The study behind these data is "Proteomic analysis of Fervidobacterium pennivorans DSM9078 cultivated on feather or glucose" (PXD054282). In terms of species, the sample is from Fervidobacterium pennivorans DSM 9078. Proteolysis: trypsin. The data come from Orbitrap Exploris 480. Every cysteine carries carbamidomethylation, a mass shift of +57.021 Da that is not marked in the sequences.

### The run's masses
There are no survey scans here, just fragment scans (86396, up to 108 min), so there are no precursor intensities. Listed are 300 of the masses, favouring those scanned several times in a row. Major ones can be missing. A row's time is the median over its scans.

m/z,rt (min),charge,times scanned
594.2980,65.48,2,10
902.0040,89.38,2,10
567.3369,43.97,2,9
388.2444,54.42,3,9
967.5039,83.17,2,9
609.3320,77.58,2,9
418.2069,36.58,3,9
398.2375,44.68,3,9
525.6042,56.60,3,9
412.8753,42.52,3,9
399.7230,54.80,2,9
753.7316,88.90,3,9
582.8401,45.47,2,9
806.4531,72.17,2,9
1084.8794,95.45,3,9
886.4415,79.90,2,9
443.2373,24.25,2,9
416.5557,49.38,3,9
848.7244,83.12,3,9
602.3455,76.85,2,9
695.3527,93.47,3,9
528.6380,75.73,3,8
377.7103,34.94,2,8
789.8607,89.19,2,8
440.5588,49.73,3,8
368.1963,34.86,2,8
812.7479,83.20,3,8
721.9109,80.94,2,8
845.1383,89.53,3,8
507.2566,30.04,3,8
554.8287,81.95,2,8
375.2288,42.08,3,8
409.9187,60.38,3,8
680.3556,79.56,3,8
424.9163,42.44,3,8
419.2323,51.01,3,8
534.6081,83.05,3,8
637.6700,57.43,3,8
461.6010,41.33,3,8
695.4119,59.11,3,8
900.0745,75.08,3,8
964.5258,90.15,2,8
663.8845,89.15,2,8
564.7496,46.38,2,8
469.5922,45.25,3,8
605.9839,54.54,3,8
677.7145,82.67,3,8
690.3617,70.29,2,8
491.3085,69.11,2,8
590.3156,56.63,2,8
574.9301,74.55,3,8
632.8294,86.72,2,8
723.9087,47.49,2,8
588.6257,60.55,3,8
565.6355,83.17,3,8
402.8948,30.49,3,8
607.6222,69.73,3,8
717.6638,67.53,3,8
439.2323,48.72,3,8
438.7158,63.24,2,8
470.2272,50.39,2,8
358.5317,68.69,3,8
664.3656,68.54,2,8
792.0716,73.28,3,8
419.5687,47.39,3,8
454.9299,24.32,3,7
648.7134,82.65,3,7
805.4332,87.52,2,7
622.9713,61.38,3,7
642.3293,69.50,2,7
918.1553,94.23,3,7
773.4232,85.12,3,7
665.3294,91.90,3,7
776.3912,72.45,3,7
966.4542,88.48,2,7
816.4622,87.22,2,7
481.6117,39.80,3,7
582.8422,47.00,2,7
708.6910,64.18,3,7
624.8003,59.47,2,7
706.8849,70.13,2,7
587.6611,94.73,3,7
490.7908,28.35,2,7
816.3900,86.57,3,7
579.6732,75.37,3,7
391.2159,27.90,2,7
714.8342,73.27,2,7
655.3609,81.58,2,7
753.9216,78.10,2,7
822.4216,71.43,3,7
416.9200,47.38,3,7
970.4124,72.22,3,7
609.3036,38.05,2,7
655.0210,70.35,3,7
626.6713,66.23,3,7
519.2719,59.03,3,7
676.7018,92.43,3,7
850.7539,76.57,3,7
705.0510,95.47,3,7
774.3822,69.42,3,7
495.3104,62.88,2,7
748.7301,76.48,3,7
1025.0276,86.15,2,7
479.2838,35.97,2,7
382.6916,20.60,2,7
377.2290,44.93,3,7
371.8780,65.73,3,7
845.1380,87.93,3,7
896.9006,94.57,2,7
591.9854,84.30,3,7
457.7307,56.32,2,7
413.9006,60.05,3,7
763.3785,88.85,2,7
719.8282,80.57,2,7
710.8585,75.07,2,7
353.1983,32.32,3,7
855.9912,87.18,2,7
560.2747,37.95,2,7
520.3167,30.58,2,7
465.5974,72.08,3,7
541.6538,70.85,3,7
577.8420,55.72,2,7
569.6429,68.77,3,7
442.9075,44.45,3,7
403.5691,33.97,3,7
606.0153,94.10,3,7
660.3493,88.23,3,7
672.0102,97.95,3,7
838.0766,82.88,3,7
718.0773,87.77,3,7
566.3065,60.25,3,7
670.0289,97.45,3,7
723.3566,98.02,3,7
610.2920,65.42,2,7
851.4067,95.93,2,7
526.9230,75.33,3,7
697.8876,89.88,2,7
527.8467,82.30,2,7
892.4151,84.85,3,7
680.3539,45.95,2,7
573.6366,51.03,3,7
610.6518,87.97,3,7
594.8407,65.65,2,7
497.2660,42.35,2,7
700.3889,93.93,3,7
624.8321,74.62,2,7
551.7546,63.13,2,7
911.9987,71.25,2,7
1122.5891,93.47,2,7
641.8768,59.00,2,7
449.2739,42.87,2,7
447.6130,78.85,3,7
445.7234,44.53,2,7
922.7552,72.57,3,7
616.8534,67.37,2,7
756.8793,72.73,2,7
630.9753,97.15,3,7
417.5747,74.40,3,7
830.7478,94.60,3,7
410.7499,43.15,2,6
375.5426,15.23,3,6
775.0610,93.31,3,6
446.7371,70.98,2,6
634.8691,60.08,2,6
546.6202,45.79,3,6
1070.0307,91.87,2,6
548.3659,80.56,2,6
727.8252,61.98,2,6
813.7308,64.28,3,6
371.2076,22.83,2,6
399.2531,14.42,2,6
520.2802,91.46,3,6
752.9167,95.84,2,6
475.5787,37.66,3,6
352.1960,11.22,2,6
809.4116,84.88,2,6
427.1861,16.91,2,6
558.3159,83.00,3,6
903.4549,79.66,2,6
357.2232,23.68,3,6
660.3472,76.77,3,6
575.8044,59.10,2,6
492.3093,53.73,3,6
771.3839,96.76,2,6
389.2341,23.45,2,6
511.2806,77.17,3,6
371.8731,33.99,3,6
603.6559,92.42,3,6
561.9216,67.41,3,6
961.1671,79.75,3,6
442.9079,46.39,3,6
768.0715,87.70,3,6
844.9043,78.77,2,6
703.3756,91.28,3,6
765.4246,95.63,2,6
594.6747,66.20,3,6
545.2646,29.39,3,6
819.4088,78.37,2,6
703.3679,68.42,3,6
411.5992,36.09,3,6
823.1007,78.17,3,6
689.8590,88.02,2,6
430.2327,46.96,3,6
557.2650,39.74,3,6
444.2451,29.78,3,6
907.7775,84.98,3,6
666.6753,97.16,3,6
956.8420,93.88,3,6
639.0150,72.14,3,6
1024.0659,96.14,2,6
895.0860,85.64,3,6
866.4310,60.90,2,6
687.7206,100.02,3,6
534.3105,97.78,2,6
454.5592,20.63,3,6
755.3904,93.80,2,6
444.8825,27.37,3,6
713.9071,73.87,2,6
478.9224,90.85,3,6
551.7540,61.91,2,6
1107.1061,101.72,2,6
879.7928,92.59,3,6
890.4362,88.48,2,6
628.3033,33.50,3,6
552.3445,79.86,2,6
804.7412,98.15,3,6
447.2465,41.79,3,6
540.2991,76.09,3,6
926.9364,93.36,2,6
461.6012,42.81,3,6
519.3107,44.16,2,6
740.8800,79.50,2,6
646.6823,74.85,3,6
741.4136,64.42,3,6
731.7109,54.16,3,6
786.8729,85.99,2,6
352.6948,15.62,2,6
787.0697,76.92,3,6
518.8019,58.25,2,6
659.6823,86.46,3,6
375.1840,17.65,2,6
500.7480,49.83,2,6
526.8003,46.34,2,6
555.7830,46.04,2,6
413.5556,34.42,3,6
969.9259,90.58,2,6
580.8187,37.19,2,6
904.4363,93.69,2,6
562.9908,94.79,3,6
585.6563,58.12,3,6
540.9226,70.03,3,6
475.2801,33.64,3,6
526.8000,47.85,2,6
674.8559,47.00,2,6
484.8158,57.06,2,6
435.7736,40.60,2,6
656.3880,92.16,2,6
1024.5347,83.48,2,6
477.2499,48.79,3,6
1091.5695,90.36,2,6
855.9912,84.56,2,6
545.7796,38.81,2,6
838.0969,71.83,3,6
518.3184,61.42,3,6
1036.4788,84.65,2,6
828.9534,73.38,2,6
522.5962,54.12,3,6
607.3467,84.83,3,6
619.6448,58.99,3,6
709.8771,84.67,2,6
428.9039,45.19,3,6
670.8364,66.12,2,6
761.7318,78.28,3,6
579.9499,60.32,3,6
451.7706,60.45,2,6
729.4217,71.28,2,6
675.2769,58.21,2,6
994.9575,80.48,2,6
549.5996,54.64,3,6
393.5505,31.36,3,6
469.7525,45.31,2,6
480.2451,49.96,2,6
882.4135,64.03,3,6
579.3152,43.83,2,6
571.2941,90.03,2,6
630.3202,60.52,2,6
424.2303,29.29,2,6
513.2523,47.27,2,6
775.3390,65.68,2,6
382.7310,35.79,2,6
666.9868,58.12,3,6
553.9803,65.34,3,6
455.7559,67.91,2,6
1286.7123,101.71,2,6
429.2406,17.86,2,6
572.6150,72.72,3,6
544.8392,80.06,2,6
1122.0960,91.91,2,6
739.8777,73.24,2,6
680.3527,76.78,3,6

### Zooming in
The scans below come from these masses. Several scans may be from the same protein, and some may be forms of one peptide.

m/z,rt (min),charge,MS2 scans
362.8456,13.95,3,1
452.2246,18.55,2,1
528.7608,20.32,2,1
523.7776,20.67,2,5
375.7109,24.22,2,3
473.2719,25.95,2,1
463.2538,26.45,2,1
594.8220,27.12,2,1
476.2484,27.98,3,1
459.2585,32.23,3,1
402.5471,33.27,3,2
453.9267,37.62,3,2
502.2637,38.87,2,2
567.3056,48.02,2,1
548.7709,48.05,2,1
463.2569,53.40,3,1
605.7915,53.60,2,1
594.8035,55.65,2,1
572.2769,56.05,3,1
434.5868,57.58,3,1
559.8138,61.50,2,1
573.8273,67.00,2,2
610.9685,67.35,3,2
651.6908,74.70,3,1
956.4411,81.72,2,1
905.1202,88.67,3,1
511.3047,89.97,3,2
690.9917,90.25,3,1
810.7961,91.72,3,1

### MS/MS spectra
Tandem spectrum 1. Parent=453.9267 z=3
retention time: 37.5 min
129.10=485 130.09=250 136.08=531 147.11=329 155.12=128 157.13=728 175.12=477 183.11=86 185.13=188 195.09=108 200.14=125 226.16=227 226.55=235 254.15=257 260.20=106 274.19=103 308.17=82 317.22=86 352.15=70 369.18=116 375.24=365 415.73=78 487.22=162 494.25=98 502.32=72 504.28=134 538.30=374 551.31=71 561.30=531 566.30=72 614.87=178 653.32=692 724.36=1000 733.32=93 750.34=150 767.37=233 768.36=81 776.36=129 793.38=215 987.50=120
ID: MKREEALELLK
Probability correct: 90%
Runners-up: none in contention
What each peak is:
y1-H2O 129.10
y1-NH3 130.09
y1 147.11
y2 260.20
b8^2 494.25
y4 502.32
y10^2 614.87
b8 987.50

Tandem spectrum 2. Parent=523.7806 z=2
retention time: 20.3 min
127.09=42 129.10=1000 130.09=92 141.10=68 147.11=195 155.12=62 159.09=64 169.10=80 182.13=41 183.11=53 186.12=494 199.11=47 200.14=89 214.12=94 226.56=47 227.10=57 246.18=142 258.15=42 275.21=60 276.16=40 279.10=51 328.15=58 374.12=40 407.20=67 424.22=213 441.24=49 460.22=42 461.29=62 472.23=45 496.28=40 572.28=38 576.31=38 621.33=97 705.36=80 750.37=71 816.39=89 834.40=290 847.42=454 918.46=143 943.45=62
ID: KAPETLMEK
Probability correct: 99%
Runners-up: none in contention
What each peak is:
y1-H2O 129.10
y1-NH3 130.09
y1 147.11
b2-H2O 182.13
b2-NH3 183.11
b2 200.14
y2-H2O 258.15
y2 276.16
int PET 328.15
y3 407.20
y7^2 424.22
int PETL 441.24
int PETLM 572.28
y5 621.33
y6 750.37
y7 847.42
y8 918.46

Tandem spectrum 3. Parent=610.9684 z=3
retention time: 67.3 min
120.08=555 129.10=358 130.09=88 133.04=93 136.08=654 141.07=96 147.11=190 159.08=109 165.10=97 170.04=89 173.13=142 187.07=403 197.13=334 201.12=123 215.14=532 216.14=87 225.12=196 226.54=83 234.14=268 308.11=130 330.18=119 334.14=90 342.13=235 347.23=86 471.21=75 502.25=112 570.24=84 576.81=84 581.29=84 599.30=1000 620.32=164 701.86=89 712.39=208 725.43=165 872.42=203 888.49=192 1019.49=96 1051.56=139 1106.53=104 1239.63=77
ID: ELGEYSTYYHQLLSK
Probability correct: 99%
Runners-up: none in contention
What each peak is:
y1-H2O 129.10
y1-NH3 130.09
imm Y 136.08
y1 147.11
a2 215.14
y2-H2O 216.14
b2-H2O 225.12
y2 234.14
y3 347.23
y9^2 576.81
y10^2 620.32
y11^2 701.86
y6 725.43
y7 888.49
y8 1051.56
y10 1239.63
Looks chimeric with: LSFCLPPEEK, charge 2, m/z 610.30; its peaks: b2 201.12, y4 502.25, y5 599.30, y6 712.39, y7 872.42, y8 1019.49

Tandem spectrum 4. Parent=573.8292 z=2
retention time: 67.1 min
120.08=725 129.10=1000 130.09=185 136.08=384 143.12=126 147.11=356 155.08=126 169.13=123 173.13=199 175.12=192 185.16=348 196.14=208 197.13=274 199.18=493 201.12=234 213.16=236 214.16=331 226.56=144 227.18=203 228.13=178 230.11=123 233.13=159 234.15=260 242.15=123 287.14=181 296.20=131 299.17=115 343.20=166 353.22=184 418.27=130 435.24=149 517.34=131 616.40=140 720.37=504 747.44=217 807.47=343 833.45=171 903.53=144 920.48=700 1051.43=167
ID: LLSLGVEPYR
Probability correct: 99%
Runners-up: none in contention
What each peak is:
imm Y 136.08
y1 175.12
a2 199.18
b2 227.18
b3-H2O 296.20
y3 435.24
y6 720.37
y7 833.45
y8 920.48
Looks chimeric with: QLGVMVVAISK, charge 2, m/z 572.84; its peaks: y1 147.11, y2 234.15, b2 242.15, b3 299.17, y4 418.27, y5 517.34, y6 616.40, y7 747.44, y9 903.53

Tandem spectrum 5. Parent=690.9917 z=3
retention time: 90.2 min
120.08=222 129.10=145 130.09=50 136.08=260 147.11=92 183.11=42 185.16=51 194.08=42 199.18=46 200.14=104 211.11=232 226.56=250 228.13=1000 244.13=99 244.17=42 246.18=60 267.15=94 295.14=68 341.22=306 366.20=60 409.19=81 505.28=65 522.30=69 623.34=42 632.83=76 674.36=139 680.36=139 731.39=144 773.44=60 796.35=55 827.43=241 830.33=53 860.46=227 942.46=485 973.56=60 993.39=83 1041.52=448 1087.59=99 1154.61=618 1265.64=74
ID: ETHEGEFYYALPGFWPK
Probability correct: 85%
Runners-up: none in contention
What each peak is:
imm F 120.08
y1-H2O 129.10
y1-NH3 130.09
imm Y 136.08
y1 147.11
y2 244.17
y6^2 366.20
y6 731.39
y7-NH3 827.43
b7 830.33
b8 993.39

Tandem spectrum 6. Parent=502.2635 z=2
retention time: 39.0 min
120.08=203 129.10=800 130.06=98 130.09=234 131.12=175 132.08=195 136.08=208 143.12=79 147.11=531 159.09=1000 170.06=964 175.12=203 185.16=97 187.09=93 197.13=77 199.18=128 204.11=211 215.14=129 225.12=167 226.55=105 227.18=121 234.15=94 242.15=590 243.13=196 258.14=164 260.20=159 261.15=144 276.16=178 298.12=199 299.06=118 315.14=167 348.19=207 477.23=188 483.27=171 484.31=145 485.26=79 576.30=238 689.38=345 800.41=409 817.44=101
ID: WQIVENSK
Probability correct: 99%
Runners-up: none in contention
What each peak is:
y1-H2O 129.10
y1-NH3 130.09
y1 147.11
imm W 159.09
y2 234.15
b2-NH3 298.12
b2 315.14
y3 348.19
y4 477.23
y5 576.30
y6 689.38
y7-NH3 800.41
y7 817.44

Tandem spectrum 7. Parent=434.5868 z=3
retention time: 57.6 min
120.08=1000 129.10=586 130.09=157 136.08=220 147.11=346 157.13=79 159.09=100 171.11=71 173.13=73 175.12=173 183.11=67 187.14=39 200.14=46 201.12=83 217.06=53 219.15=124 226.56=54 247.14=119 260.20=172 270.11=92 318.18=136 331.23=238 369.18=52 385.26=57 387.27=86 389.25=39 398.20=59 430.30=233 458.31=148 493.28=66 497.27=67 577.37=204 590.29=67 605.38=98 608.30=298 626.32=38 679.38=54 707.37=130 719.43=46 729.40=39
ID: EVKPGDVFVAIK
Probability correct: 99%
Runners-up: none in contention
What each peak is:
imm F 120.08
y1-H2O 129.10
y1-NH3 130.09
y1 147.11
int VA 171.11
a2 201.12
b5-H2O^2 247.14
y2 260.20
int PGD 270.11
int FVA 318.18
y3 331.23
int PGDV 369.18
int KPGD 398.20
y4 430.30
b5-H2O 493.28
y5 577.37
b6-H2O 608.30
b6 626.32
b7-H2O 707.37

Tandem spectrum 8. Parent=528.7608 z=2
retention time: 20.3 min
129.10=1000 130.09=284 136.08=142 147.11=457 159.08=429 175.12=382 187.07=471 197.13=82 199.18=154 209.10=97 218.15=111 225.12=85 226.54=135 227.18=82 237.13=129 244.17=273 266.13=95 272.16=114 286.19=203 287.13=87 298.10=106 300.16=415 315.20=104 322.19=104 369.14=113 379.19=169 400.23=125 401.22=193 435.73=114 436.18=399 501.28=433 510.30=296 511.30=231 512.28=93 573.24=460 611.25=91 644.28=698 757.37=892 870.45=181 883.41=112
ID: DAILAHCEK
Probability correct: 99%
Runners-up: none in contention
What each peak is:
y1-H2O 129.10
y1-NH3 130.09
y1 147.11
a2 159.08
b2 187.07
int IL-CO 199.18
int AH 209.10
int IL 227.18
a3 272.16
int HC 298.10
b3 300.16
int LAH 322.19
int AHC 369.14
y6^2 379.19
y7^2 435.73
y3 436.18
y4 573.24
y5 644.28
y6 757.37
y7 870.45

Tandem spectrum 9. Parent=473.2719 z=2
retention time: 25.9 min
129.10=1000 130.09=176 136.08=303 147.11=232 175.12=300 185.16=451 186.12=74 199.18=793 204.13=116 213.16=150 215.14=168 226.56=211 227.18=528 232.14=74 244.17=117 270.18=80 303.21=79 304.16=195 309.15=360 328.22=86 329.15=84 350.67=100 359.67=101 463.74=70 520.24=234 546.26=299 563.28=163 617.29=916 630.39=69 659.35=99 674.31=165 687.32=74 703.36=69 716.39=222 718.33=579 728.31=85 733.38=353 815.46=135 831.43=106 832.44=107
ID: IVGITGSNGK
Probability correct: 99%
Runners-up: none in contention
What each peak is:
y1-H2O 129.10
y1-NH3 130.09
y1 147.11
a2 185.16
y2-H2O 186.12
y2 204.13
b2 213.16
b3 270.18
y6 563.28
y8 733.38

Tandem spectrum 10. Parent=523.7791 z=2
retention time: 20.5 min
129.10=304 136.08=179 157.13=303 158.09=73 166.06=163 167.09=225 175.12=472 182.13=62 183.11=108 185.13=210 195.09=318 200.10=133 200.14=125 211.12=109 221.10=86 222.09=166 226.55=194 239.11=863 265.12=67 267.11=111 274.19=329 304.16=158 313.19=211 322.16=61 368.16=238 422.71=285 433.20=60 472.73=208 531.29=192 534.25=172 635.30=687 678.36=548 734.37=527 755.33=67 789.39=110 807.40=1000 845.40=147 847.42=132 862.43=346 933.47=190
ID: KAPETLMEK
Probability correct: 60%
Runners-up: none in contention
What each peak is:
y1-H2O 129.10
b2-H2O 182.13
b2-NH3 183.11
b2 200.14
y7 847.42

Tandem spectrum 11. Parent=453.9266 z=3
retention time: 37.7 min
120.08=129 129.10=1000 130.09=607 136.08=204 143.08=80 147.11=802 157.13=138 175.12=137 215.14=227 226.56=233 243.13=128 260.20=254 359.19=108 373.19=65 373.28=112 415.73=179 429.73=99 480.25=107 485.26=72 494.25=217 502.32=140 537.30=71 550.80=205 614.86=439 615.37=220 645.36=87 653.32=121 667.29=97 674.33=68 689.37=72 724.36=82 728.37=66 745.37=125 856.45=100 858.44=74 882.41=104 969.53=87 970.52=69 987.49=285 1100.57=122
The same precursor as scan 1 and at about the same time. Recurring here: that scan's b8, b8^2, y1, y2, y4 and y10^2.
ID: MKREEALELLK
Probability correct: 99%
Runners-up: none in contention
What each peak is:
y1-H2O 129.10
y1-NH3 130.09
y1 147.11
int LE-CO 215.14
int LE 243.13
y2 260.20
b6^2 373.19
y3 373.28
b7^2 429.73
b8^2 494.25
y4 502.32
y10^2 614.86
b5 674.33
b6 745.37
b7 858.44
b8 987.49
b9 1100.57

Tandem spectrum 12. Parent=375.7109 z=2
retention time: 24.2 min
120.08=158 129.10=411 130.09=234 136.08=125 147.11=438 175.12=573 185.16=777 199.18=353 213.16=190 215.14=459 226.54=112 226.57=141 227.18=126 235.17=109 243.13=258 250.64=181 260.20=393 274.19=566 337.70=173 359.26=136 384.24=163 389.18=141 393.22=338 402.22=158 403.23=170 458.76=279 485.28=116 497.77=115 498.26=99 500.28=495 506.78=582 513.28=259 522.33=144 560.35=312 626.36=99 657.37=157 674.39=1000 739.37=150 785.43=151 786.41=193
ID: GGNYVLK
Probability correct: 90%
Runners-up: none in contention
What each peak is:
y1-H2O 129.10
y1-NH3 130.09
imm Y 136.08
y1 147.11
y2 260.20
y3 359.26
y4 522.33
Looks chimeric with: INRLEPEVR, charge 3, m/z 375.88; its peaks: y1 175.12, y2 274.19, b3 384.24, y3 403.23, y4 500.28, b5 626.36

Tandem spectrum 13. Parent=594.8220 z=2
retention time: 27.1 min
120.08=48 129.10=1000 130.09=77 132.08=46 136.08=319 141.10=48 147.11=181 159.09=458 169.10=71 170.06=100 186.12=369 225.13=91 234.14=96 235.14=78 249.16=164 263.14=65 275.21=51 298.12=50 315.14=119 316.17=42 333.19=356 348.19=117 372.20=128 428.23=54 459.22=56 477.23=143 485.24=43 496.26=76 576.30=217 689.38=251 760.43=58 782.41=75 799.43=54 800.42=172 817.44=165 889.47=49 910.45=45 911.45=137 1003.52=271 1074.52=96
Relative to scan 6, this peptide measures about 185.12 Da heavier. Shared peaks include scan 6's y1, y2, y3, y4, y5, y6 and y7.
ID: GKWQIVENSK
Probability correct: 99%
Runners-up: none in contention
What each peak is:
y1-H2O 129.10
y1-NH3 130.09
y1 147.11
imm W 159.09
b2-NH3 169.10
b2 186.12
y2 234.14
int WQ 315.14
y3 348.19
b3 372.20
int WQI 428.23
y4-H2O 459.22
y4 477.23
y5 576.30
y6 689.38
y7-H2O 799.43
y7-NH3 800.42
y7 817.44
y8 1003.52

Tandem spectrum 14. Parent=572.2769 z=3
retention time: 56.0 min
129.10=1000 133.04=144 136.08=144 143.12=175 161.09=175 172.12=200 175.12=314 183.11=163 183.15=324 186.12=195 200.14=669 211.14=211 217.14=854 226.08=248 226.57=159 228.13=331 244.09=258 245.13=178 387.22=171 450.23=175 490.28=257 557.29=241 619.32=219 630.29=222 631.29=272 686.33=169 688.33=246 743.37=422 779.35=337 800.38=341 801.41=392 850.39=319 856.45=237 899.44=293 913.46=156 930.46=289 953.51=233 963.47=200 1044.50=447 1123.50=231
ID: NLINHCLACEAIMR
Probability correct: 99%
Runners-up: none in contention
What each peak is:
imm C(cam) 133.04
y1 175.12
a2 200.14
b2 228.13
y4 490.28
y5 619.32
y6 779.35
y7 850.39
y8 963.47
y9 1123.50
Looks chimeric with: TSPLIEYYR, charge 2, m/z 571.30; its peaks: y4 630.29, y5 743.37, y6 856.45, y7 953.51

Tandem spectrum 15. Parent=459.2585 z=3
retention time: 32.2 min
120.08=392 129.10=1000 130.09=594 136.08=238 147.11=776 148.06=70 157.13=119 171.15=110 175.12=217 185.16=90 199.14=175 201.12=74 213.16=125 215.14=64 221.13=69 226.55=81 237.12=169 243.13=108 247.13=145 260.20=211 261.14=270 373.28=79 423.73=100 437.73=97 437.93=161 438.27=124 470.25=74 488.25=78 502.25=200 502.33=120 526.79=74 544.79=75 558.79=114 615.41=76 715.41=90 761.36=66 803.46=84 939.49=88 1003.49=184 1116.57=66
Relative to scan 1, the neutral mass is about 16.00 Da heavier. Shared peaks include that scan's y1, y2 and y4. Shifted by that mass, divided by the ion's charge: that scan's b8 to 1003.49, b8^2 to 502.25.
ID: M[+15.9949]KREEALELLK
Probability correct: 99%
Runners-up: none in contention
What each peak is:
y1-H2O 129.10
y1-NH3 130.09
y1 147.11
y2 260.20
y3 373.28
b7^2 437.73
prec-CH4SO^3 437.93
b8^2 502.25
y4 502.33
b9^2 558.79
y5 615.41
b6 761.36
b8-CH4SO 939.49
b8 1003.49
b9 1116.57

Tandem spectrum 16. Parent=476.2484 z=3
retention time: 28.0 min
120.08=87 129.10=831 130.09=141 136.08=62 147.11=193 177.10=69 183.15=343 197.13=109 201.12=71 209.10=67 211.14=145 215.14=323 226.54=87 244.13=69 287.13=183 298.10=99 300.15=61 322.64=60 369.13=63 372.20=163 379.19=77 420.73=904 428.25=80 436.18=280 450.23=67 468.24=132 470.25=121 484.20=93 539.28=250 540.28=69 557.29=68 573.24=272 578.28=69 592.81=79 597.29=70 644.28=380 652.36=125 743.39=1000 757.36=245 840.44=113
Against scan 8, this peptide measures about 370.22 Da heavier. Shared peaks include that scan's y1, y3, y4, y5, y6 and y6^2. Moved by the same mass: that scan's b2 to 557.29 (b5 here).
ID: EIKDAILAHCEK
Probability correct: 99%
Runners-up: none in contention
What each peak is:
y1-H2O 129.10
y1-NH3 130.09
y1 147.11
a2 215.14
y4^2 287.13
int DAI 300.15
y5^2 322.64
int AHC 369.13
y6^2 379.19
int IKDA 428.25
y3 436.18
b4-H2O 468.24
prec-H2O^3 470.25
b5-H2O 539.28
b5 557.29
y4 573.24
y10^2 592.81
y5 644.28
b6-H2O 652.36
y6 757.36

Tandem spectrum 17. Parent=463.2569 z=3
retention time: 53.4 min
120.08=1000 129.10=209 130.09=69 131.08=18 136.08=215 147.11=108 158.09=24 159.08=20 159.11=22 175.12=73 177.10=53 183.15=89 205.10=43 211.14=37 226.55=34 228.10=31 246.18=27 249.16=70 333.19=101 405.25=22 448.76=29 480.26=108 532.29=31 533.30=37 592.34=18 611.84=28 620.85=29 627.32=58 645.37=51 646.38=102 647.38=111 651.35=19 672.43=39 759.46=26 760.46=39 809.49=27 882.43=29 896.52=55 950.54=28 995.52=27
ID: FGTSVSHAIELVK
Probability correct: 99%
Runners-up: none in contention
What each peak is:
imm F 120.08
y1-H2O 129.10
y1-NH3 130.09
int GT-CO 131.08
y1 147.11
int GT 159.08
a2 177.10
b2 205.10
y2 246.18
y7^2 405.25
y8^2 448.76
y10-NH3^2 533.30
y11^2 592.34
y12-H2O^2 611.84
y12^2 620.85
y6 672.43
y7 809.49
y8 896.52

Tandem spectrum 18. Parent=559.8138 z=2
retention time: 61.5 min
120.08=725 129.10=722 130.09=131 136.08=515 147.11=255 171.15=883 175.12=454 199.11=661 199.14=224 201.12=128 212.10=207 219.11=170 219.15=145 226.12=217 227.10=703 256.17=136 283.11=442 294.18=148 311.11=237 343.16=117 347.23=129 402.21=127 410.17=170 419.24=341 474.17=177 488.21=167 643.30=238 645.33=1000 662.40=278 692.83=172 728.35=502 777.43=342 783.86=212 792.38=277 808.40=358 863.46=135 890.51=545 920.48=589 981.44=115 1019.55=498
ID: VVGNVENIFK
Probability correct: 99%
Runners-up: none in contention
What each peak is:
imm F 120.08
y1-H2O 129.10
y1-NH3 130.09
y1 147.11
a2 171.15
b2 199.14
b3 256.17
y2 294.18
int NVE 343.16
y7 863.46
y8 920.48
y9 1019.55

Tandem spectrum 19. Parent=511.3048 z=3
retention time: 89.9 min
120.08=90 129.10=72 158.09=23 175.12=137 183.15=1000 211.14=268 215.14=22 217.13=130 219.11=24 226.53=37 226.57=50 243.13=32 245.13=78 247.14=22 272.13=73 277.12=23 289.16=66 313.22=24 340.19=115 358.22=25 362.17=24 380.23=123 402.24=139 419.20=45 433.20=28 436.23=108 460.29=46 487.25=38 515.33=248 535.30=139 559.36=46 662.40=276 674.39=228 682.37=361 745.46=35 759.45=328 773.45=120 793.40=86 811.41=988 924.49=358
ID: KLAFVDVPFLLNR
Probability correct: 99%
Runners-up: none in contention
What each peak is:
imm F 120.08
y1-NH3 158.09
y1 175.12
y2-NH3 272.13
y2 289.16
b3 313.22
int FVD 362.17
y6^2 380.23
y3 402.24
b4 460.29
y4 515.33
b5 559.36
y5 662.40
b6 674.39
a7 745.46
y6 759.45
b7 773.45

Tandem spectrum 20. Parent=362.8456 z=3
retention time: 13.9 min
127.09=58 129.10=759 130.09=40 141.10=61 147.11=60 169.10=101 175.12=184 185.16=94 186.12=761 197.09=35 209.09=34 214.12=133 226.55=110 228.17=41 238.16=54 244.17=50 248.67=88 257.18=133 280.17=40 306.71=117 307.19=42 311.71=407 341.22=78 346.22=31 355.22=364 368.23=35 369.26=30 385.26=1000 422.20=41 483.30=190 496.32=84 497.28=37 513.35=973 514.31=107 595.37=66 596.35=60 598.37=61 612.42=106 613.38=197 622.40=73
ID: DKPEEHGFK
Probability correct: 30%
Runners-up: none in contention
What each peak is:
y1-H2O 129.10
y1-NH3 130.09
y1 147.11
y7^2 422.20

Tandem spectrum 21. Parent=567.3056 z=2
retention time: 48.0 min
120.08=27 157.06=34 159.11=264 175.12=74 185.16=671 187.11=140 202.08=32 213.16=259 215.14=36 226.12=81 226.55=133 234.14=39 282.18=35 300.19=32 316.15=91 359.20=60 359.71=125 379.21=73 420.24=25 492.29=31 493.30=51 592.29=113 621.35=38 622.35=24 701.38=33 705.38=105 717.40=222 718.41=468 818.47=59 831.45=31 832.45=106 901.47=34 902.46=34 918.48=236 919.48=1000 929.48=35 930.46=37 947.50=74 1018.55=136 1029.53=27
ID: SVEILGDSVSK
Probability correct: 99%
Runners-up: none in contention
What each peak is:
a2 159.11
b2 187.11
y2 234.14
b3 316.15
y4 420.24
y6 592.29
y7 705.38
y8 818.47
y9 947.50
Looks chimeric with: IVSNPQLGFR, charge 2, m/z 565.82; its peaks: y1 175.12, b2 213.16, b3 300.19, y3 379.21, y4 492.29, y6 717.40, y7 831.45, y8 918.48

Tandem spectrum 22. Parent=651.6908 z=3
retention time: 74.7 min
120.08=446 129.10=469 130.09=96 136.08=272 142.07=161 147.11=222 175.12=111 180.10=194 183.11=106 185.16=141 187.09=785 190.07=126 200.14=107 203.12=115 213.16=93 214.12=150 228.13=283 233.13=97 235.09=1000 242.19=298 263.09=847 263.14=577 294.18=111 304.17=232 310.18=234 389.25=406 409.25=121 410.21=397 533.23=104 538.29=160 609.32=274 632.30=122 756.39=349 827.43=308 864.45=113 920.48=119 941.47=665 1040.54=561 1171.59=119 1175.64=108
Compared with scan 18, this peptide measures about 834.44 Da heavier. The peaks in common include that scan's y1, y2 and y8.
ID: LNVGSAHVGVVGNVENIFK
Probability correct: 80%
Runners-up: none in contention
What each peak is:
imm F 120.08
y1-H2O 129.10
y1-NH3 130.09
y1 147.11
a2 200.14
b2 228.13
y2 294.18
b3-NH3 310.18
y3-H2O 389.25
y8 920.48
y11 1175.64

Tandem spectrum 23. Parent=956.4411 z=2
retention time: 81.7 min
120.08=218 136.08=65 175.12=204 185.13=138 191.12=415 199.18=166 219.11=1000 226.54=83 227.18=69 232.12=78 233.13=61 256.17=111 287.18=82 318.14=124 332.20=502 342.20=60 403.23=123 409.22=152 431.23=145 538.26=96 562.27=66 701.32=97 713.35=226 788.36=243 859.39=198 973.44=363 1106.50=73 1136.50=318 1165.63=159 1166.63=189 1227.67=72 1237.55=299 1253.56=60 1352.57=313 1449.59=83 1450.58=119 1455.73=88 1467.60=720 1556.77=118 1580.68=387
ID: AFIIDDTYNASYESFR
Probability correct: 99%
Runners-up: none in contention
What each peak is:
imm F 120.08
imm Y 136.08
y1 175.12
a2 191.12
int II-CO 199.18
b2 219.11
int II 227.18
b3 332.20
int IID 342.20
y3 409.22
y4 538.26
y5 701.32
y6 788.36
y7 859.39
y8 973.44
y9 1136.50
y10 1237.55
y11 1352.57
y12-H2O 1449.59
y12-NH3 1450.58
y12 1467.60
y13 1580.68

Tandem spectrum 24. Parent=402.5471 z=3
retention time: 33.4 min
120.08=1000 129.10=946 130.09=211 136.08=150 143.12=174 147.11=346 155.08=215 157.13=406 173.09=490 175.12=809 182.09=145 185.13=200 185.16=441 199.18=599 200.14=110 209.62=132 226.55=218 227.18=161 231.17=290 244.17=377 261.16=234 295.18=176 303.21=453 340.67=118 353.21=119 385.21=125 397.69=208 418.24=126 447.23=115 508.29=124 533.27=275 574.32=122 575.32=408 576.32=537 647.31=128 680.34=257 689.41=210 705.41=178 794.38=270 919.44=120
ID: QALVNFDDKR
Probability correct: 99%
Runners-up: none in contention
What each peak is:
imm F 120.08
y1 175.12
b2-H2O 182.09
y3^2 209.62
b3-H2O 295.18
y2 303.21
y5^2 340.67
y6^2 397.69
y3 418.24
y7^2 447.23
b5-H2O 508.29
y4 533.27
y5 680.34
y6 794.38

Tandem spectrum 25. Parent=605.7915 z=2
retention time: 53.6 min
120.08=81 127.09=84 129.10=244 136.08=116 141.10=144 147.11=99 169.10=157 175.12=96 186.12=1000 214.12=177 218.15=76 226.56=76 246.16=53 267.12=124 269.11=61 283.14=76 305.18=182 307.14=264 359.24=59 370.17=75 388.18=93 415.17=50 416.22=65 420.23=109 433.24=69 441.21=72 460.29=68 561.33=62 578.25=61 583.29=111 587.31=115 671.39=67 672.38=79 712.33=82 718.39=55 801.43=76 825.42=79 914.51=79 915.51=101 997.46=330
ID: NVGDIEYLCK
Probability correct: 99%
Runners-up: none in contention
What each peak is:
y1-H2O 129.10
imm Y 136.08
y1 147.11
a2 186.12
b2 214.12
y2 307.14
y3 420.23
y4 583.29
y5 712.33
y6 825.42
y8 997.46

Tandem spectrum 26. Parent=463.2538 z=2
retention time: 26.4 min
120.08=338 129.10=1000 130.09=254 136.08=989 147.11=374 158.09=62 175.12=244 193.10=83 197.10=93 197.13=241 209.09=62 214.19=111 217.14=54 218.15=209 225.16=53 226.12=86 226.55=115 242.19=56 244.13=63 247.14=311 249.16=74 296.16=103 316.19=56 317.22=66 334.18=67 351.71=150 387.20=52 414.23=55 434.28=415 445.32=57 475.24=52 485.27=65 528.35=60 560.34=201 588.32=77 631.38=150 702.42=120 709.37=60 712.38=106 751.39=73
ID: GRFNIYR
Probability correct: 95%
Runners-up: none in contention
What each peak is:
imm F 120.08
imm Y 136.08
y1-NH3 158.09
y1 175.12
b2-NH3 197.10
b4 475.24
b5 588.32
y5 712.38
b6 751.39

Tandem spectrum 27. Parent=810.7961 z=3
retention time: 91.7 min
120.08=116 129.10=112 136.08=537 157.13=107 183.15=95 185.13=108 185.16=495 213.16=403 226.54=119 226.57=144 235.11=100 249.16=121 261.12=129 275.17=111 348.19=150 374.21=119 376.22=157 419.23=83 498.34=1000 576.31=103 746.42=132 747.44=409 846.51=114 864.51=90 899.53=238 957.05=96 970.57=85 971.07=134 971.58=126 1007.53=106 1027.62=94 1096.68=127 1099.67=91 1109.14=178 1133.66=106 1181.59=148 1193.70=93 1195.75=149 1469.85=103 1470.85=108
ID: ALYAVDPTSGFIVAAALIRPEKK
Probability correct: 90%
Runners-up: none in contention
What each peak is:
imm F 120.08
y1-H2O 129.10
imm Y 136.08
a2 157.13
b2 185.13
b3 348.19
b4 419.23
y17^2 899.53
y18^2 957.05
y10 1096.68
y11 1195.75
Looks chimeric with: IVYINVIRQPVSSIVPYIVQK, charge 3, m/z 810.15; its peaks: b2 213.16, y2 275.17, b3 376.22, y6 747.44, y7 846.51, b9 1099.67, y10 1133.66, b13 1469.85

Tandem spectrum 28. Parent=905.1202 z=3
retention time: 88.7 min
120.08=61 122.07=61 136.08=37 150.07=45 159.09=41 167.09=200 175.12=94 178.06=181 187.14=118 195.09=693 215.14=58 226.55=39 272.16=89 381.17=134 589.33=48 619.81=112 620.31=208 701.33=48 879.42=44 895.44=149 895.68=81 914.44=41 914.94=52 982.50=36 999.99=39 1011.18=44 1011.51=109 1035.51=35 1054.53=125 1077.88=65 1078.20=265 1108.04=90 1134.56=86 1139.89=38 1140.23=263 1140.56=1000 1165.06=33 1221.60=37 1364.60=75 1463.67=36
ID: TLGLNPIGLSFHVGSQNYNPENWR
Probability correct: 90%
Runners-up: none in contention
What each peak is:
imm F 120.08
imm Y 136.08
imm W 159.09
y1 175.12
a2 187.14
b2 215.14
b3 272.16
y5 701.33
y19^2 1108.04
y20^2 1165.06
y21^2 1221.60
y11 1364.60
y12 1463.67

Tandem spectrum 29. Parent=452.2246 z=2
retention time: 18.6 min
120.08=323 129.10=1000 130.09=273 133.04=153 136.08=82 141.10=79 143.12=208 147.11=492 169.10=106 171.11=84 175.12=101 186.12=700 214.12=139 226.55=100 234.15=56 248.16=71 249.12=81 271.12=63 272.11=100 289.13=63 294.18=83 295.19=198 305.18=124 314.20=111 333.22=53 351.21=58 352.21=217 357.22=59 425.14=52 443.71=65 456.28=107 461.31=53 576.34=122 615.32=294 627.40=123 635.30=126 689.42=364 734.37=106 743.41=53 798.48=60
ID: CKYFGTK
Probability correct: 99%
Runners-up: none in contention
What each peak is:
imm F 120.08
y1-H2O 129.10
y1-NH3 130.09
a1 133.04
imm Y 136.08
y1 147.11
y2 248.16
b2-H2O 271.12
b2-NH3 272.11
b2 289.13
y3 305.18
prec-NH3^2 443.71
y5 615.32
y6 743.41

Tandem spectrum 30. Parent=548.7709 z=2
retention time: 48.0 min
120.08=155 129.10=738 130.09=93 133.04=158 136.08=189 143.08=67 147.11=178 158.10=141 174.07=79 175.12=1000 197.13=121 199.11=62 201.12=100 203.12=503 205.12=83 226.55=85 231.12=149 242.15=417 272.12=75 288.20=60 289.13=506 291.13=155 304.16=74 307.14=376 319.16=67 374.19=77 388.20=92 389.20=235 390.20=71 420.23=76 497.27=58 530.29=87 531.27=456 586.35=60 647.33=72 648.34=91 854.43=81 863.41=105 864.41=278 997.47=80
Relative to scan 25, this peptide measures about 114.04 Da lighter. Recurring here: that scan's y1, y2, y3 and y8.
ID: VGDIEYLCK
Probability correct: 85%
Runners-up: none in contention
What each peak is:
a2 129.10
y1-NH3 130.09
imm C(cam) 133.04
imm Y 136.08
y1 147.11
b3 272.12
y2-H2O 289.13
y2 307.14
y3 420.23
y8 997.47

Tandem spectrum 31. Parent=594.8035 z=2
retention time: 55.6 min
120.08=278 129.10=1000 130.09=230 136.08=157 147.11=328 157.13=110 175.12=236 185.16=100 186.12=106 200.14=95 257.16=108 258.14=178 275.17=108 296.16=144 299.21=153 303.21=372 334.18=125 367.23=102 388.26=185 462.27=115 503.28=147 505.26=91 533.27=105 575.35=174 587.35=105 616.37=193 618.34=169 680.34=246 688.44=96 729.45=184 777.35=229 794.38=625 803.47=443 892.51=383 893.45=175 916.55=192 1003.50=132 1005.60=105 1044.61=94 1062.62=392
Relative to scan 24, the neutral mass is about 17.03 Da lighter. Shared peaks include that scan's y1, y2, y4, y5 and y6.
ID: [-17.0265]-QALVNFDDKR
Probability correct: 99%
Runners-up: none in contention
What each peak is:
imm F 120.08
y1 175.12
b3 296.16
y2 303.21
y4 533.27
y5 680.34
y6-NH3 777.35
y6 794.38
y7 893.45

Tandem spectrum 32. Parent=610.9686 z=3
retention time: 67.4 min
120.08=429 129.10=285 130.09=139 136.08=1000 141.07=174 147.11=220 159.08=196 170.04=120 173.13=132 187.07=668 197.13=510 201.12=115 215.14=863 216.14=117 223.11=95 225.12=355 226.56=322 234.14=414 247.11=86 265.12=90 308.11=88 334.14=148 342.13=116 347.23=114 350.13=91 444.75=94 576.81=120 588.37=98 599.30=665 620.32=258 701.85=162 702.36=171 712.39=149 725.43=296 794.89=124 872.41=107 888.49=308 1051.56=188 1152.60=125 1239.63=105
The same precursor as scan 3 and at about the same time. Recurring here: that scan's y3, y6, y7, y8, y9^2, y10, y10^2 and y11^2.
ID: ELGEYSTYYHQLLSK
Probability correct: 99%
Runners-up: none in contention
What each peak is:
y1-H2O 129.10
y1-NH3 130.09
imm Y 136.08
y1 147.11
int GE-CO 159.08
int LS-CO 173.13
int GE 187.07
int LS 201.12
a2 215.14
b2-H2O 225.12
y2 234.14
int TY-H2O 247.11
int TY 265.12
y3 347.23
int GEY 350.13
y7^2 444.75
y9^2 576.81
y5 588.37
y10^2 620.32
y11^2 701.85
y11^2+i 702.36
y6 725.43
y13^2 794.89
y7 888.49
y8 1051.56
y9 1152.60
y10 1239.63

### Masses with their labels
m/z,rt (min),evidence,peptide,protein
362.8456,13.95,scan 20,DKPEEHGFK (only a guess),"Domain HDIG-containing protein (H9UC15), if the peptide is right"
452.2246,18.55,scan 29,CKYFGTK,UDP-N-acetylmuramoyl-tripeptide--D-alanyl-D-alanine ligase (H9UAV5)
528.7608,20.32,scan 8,DAILAHCEK,Domain HDIG-containing protein (H9UC15)
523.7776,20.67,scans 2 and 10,KAPETLMEK,Domain HDIG-containing protein (H9UC15)
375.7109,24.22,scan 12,GGNYVLK,UDP-N-acetylmuramoyl-tripeptide--D-alanyl-D-alanine ligase (H9UAV5)
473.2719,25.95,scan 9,IVGITGSNGK,UDP-N-acetylmuramoyl-tripeptide--D-alanyl-D-alanine ligase (H9UAV5)
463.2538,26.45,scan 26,GRFNIYR,UDP-N-acetylmuramoyl-tripeptide--D-alanyl-D-alanine ligase (H9UAV5)
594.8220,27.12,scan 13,GKWQIVENSK,UDP-N-acetylmuramoyl-tripeptide--D-alanyl-D-alanine ligase (H9UAV5)
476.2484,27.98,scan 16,EIKDAILAHCEK,Domain HDIG-containing protein (H9UC15)
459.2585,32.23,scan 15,M[+15.9949]KREEALELLK,Domain HDIG-containing protein (H9UC15)
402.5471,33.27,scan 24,QALVNFDDKR,UDP-N-acetylmuramoyl-tripeptide--D-alanyl-D-alanine ligase (H9UAV5)
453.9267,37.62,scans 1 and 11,MKREEALELLK,Domain HDIG-containing protein (H9UC15)
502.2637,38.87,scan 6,WQIVENSK,UDP-N-acetylmuramoyl-tripeptide--D-alanyl-D-alanine ligase (H9UAV5)
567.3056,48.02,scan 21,SVEILGDSVSK,Domain HDIG-containing protein (H9UC15)
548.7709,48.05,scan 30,VGDIEYLCK,UDP-N-acetylmuramoyl-tripeptide--D-alanyl-D-alanine ligase (H9UAV5)
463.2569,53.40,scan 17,FGTSVSHAIELVK,ornithine decarboxylase (H9UAR7)
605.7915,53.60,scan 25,NVGDIEYLCK,UDP-N-acetylmuramoyl-tripeptide--D-alanyl-D-alanine ligase (H9UAV5)
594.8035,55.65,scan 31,[-17.0265]-QALVNFDDKR,UDP-N-acetylmuramoyl-tripeptide--D-alanyl-D-alanine ligase (H9UAV5)
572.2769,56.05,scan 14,NLINHCLACEAIMR,Domain HDIG-containing protein (H9UC15)
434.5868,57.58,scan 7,EVKPGDVFVAIK,UDP-N-acetylmuramoyl-tripeptide--D-alanyl-D-alanine ligase (H9UAV5)
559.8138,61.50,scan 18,VVGNVENIFK,UDP-N-acetylmuramoyl-tripeptide--D-alanyl-D-alanine ligase (H9UAV5)
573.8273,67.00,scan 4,LLSLGVEPYR,ornithine decarboxylase (H9UAR7)
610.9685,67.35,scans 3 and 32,ELGEYSTYYHQLLSK,UDP-N-acetylmuramoyl-tripeptide--D-alanyl-D-alanine ligase (H9UAV5)
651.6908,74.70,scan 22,LNVGSAHVGVVGNVENIFK (uncertain),"UDP-N-acetylmuramoyl-tripeptide--D-alanyl-D-alanine ligase (H9UAV5), if the peptide is right"
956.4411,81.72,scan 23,AFIIDDTYNASYESFR,UDP-N-acetylmuramoyl-tripeptide--D-alanyl-D-alanine ligase (H9UAV5)
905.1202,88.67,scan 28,TLGLNPIGLSFHVGSQNYNPENWR,ornithine decarboxylase (H9UAR7)
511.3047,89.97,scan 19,KLAFVDVPFLLNR,Domain HDIG-containing protein (H9UC15)
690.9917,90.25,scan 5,ETHEGEFYYALPGFWPK,UDP-N-acetylmuramoyl-tripeptide--D-alanyl-D-alanine ligase (H9UAV5)
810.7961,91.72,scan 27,ALYAVDPTSGFIVAAALIRPEKK,Domain HDIG-containing protein (H9UC15)

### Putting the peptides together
- Scans 1, 2, 8, 11, 14, 15, 16, 19, 21 and 27: 8 peptides of Domain HDIG-containing protein (Ferpe_0948, H9UC15). These scans cover residues 1-11, 18-31 and 69-135 of its 180 residues. Scans 10 and 20 may belong here too.
- Scans 3, 5, 6, 7, 9, 12, 13, 18, 23, 24, 25, 26, 29, 30, 31 and 32: 14 peptides of UDP-N-acetylmuramoyl-tripeptide--D-alanyl-D-alanine ligase (Ferpe_0510, H9UAV5). These scans cover residues 22-33, 90-99, 151-160, 179-208, 214-227, 241-257, 290-296, 300-315 and 338-352 of its 427 residues. Scan 22 may belong here too.
- Scans 4, 17 and 28: 3 peptides of ornithine decarboxylase (Ferpe_0471, H9UAR7). These scans cover residues 73-82, 147-159 and 163-186 of its 394 residues.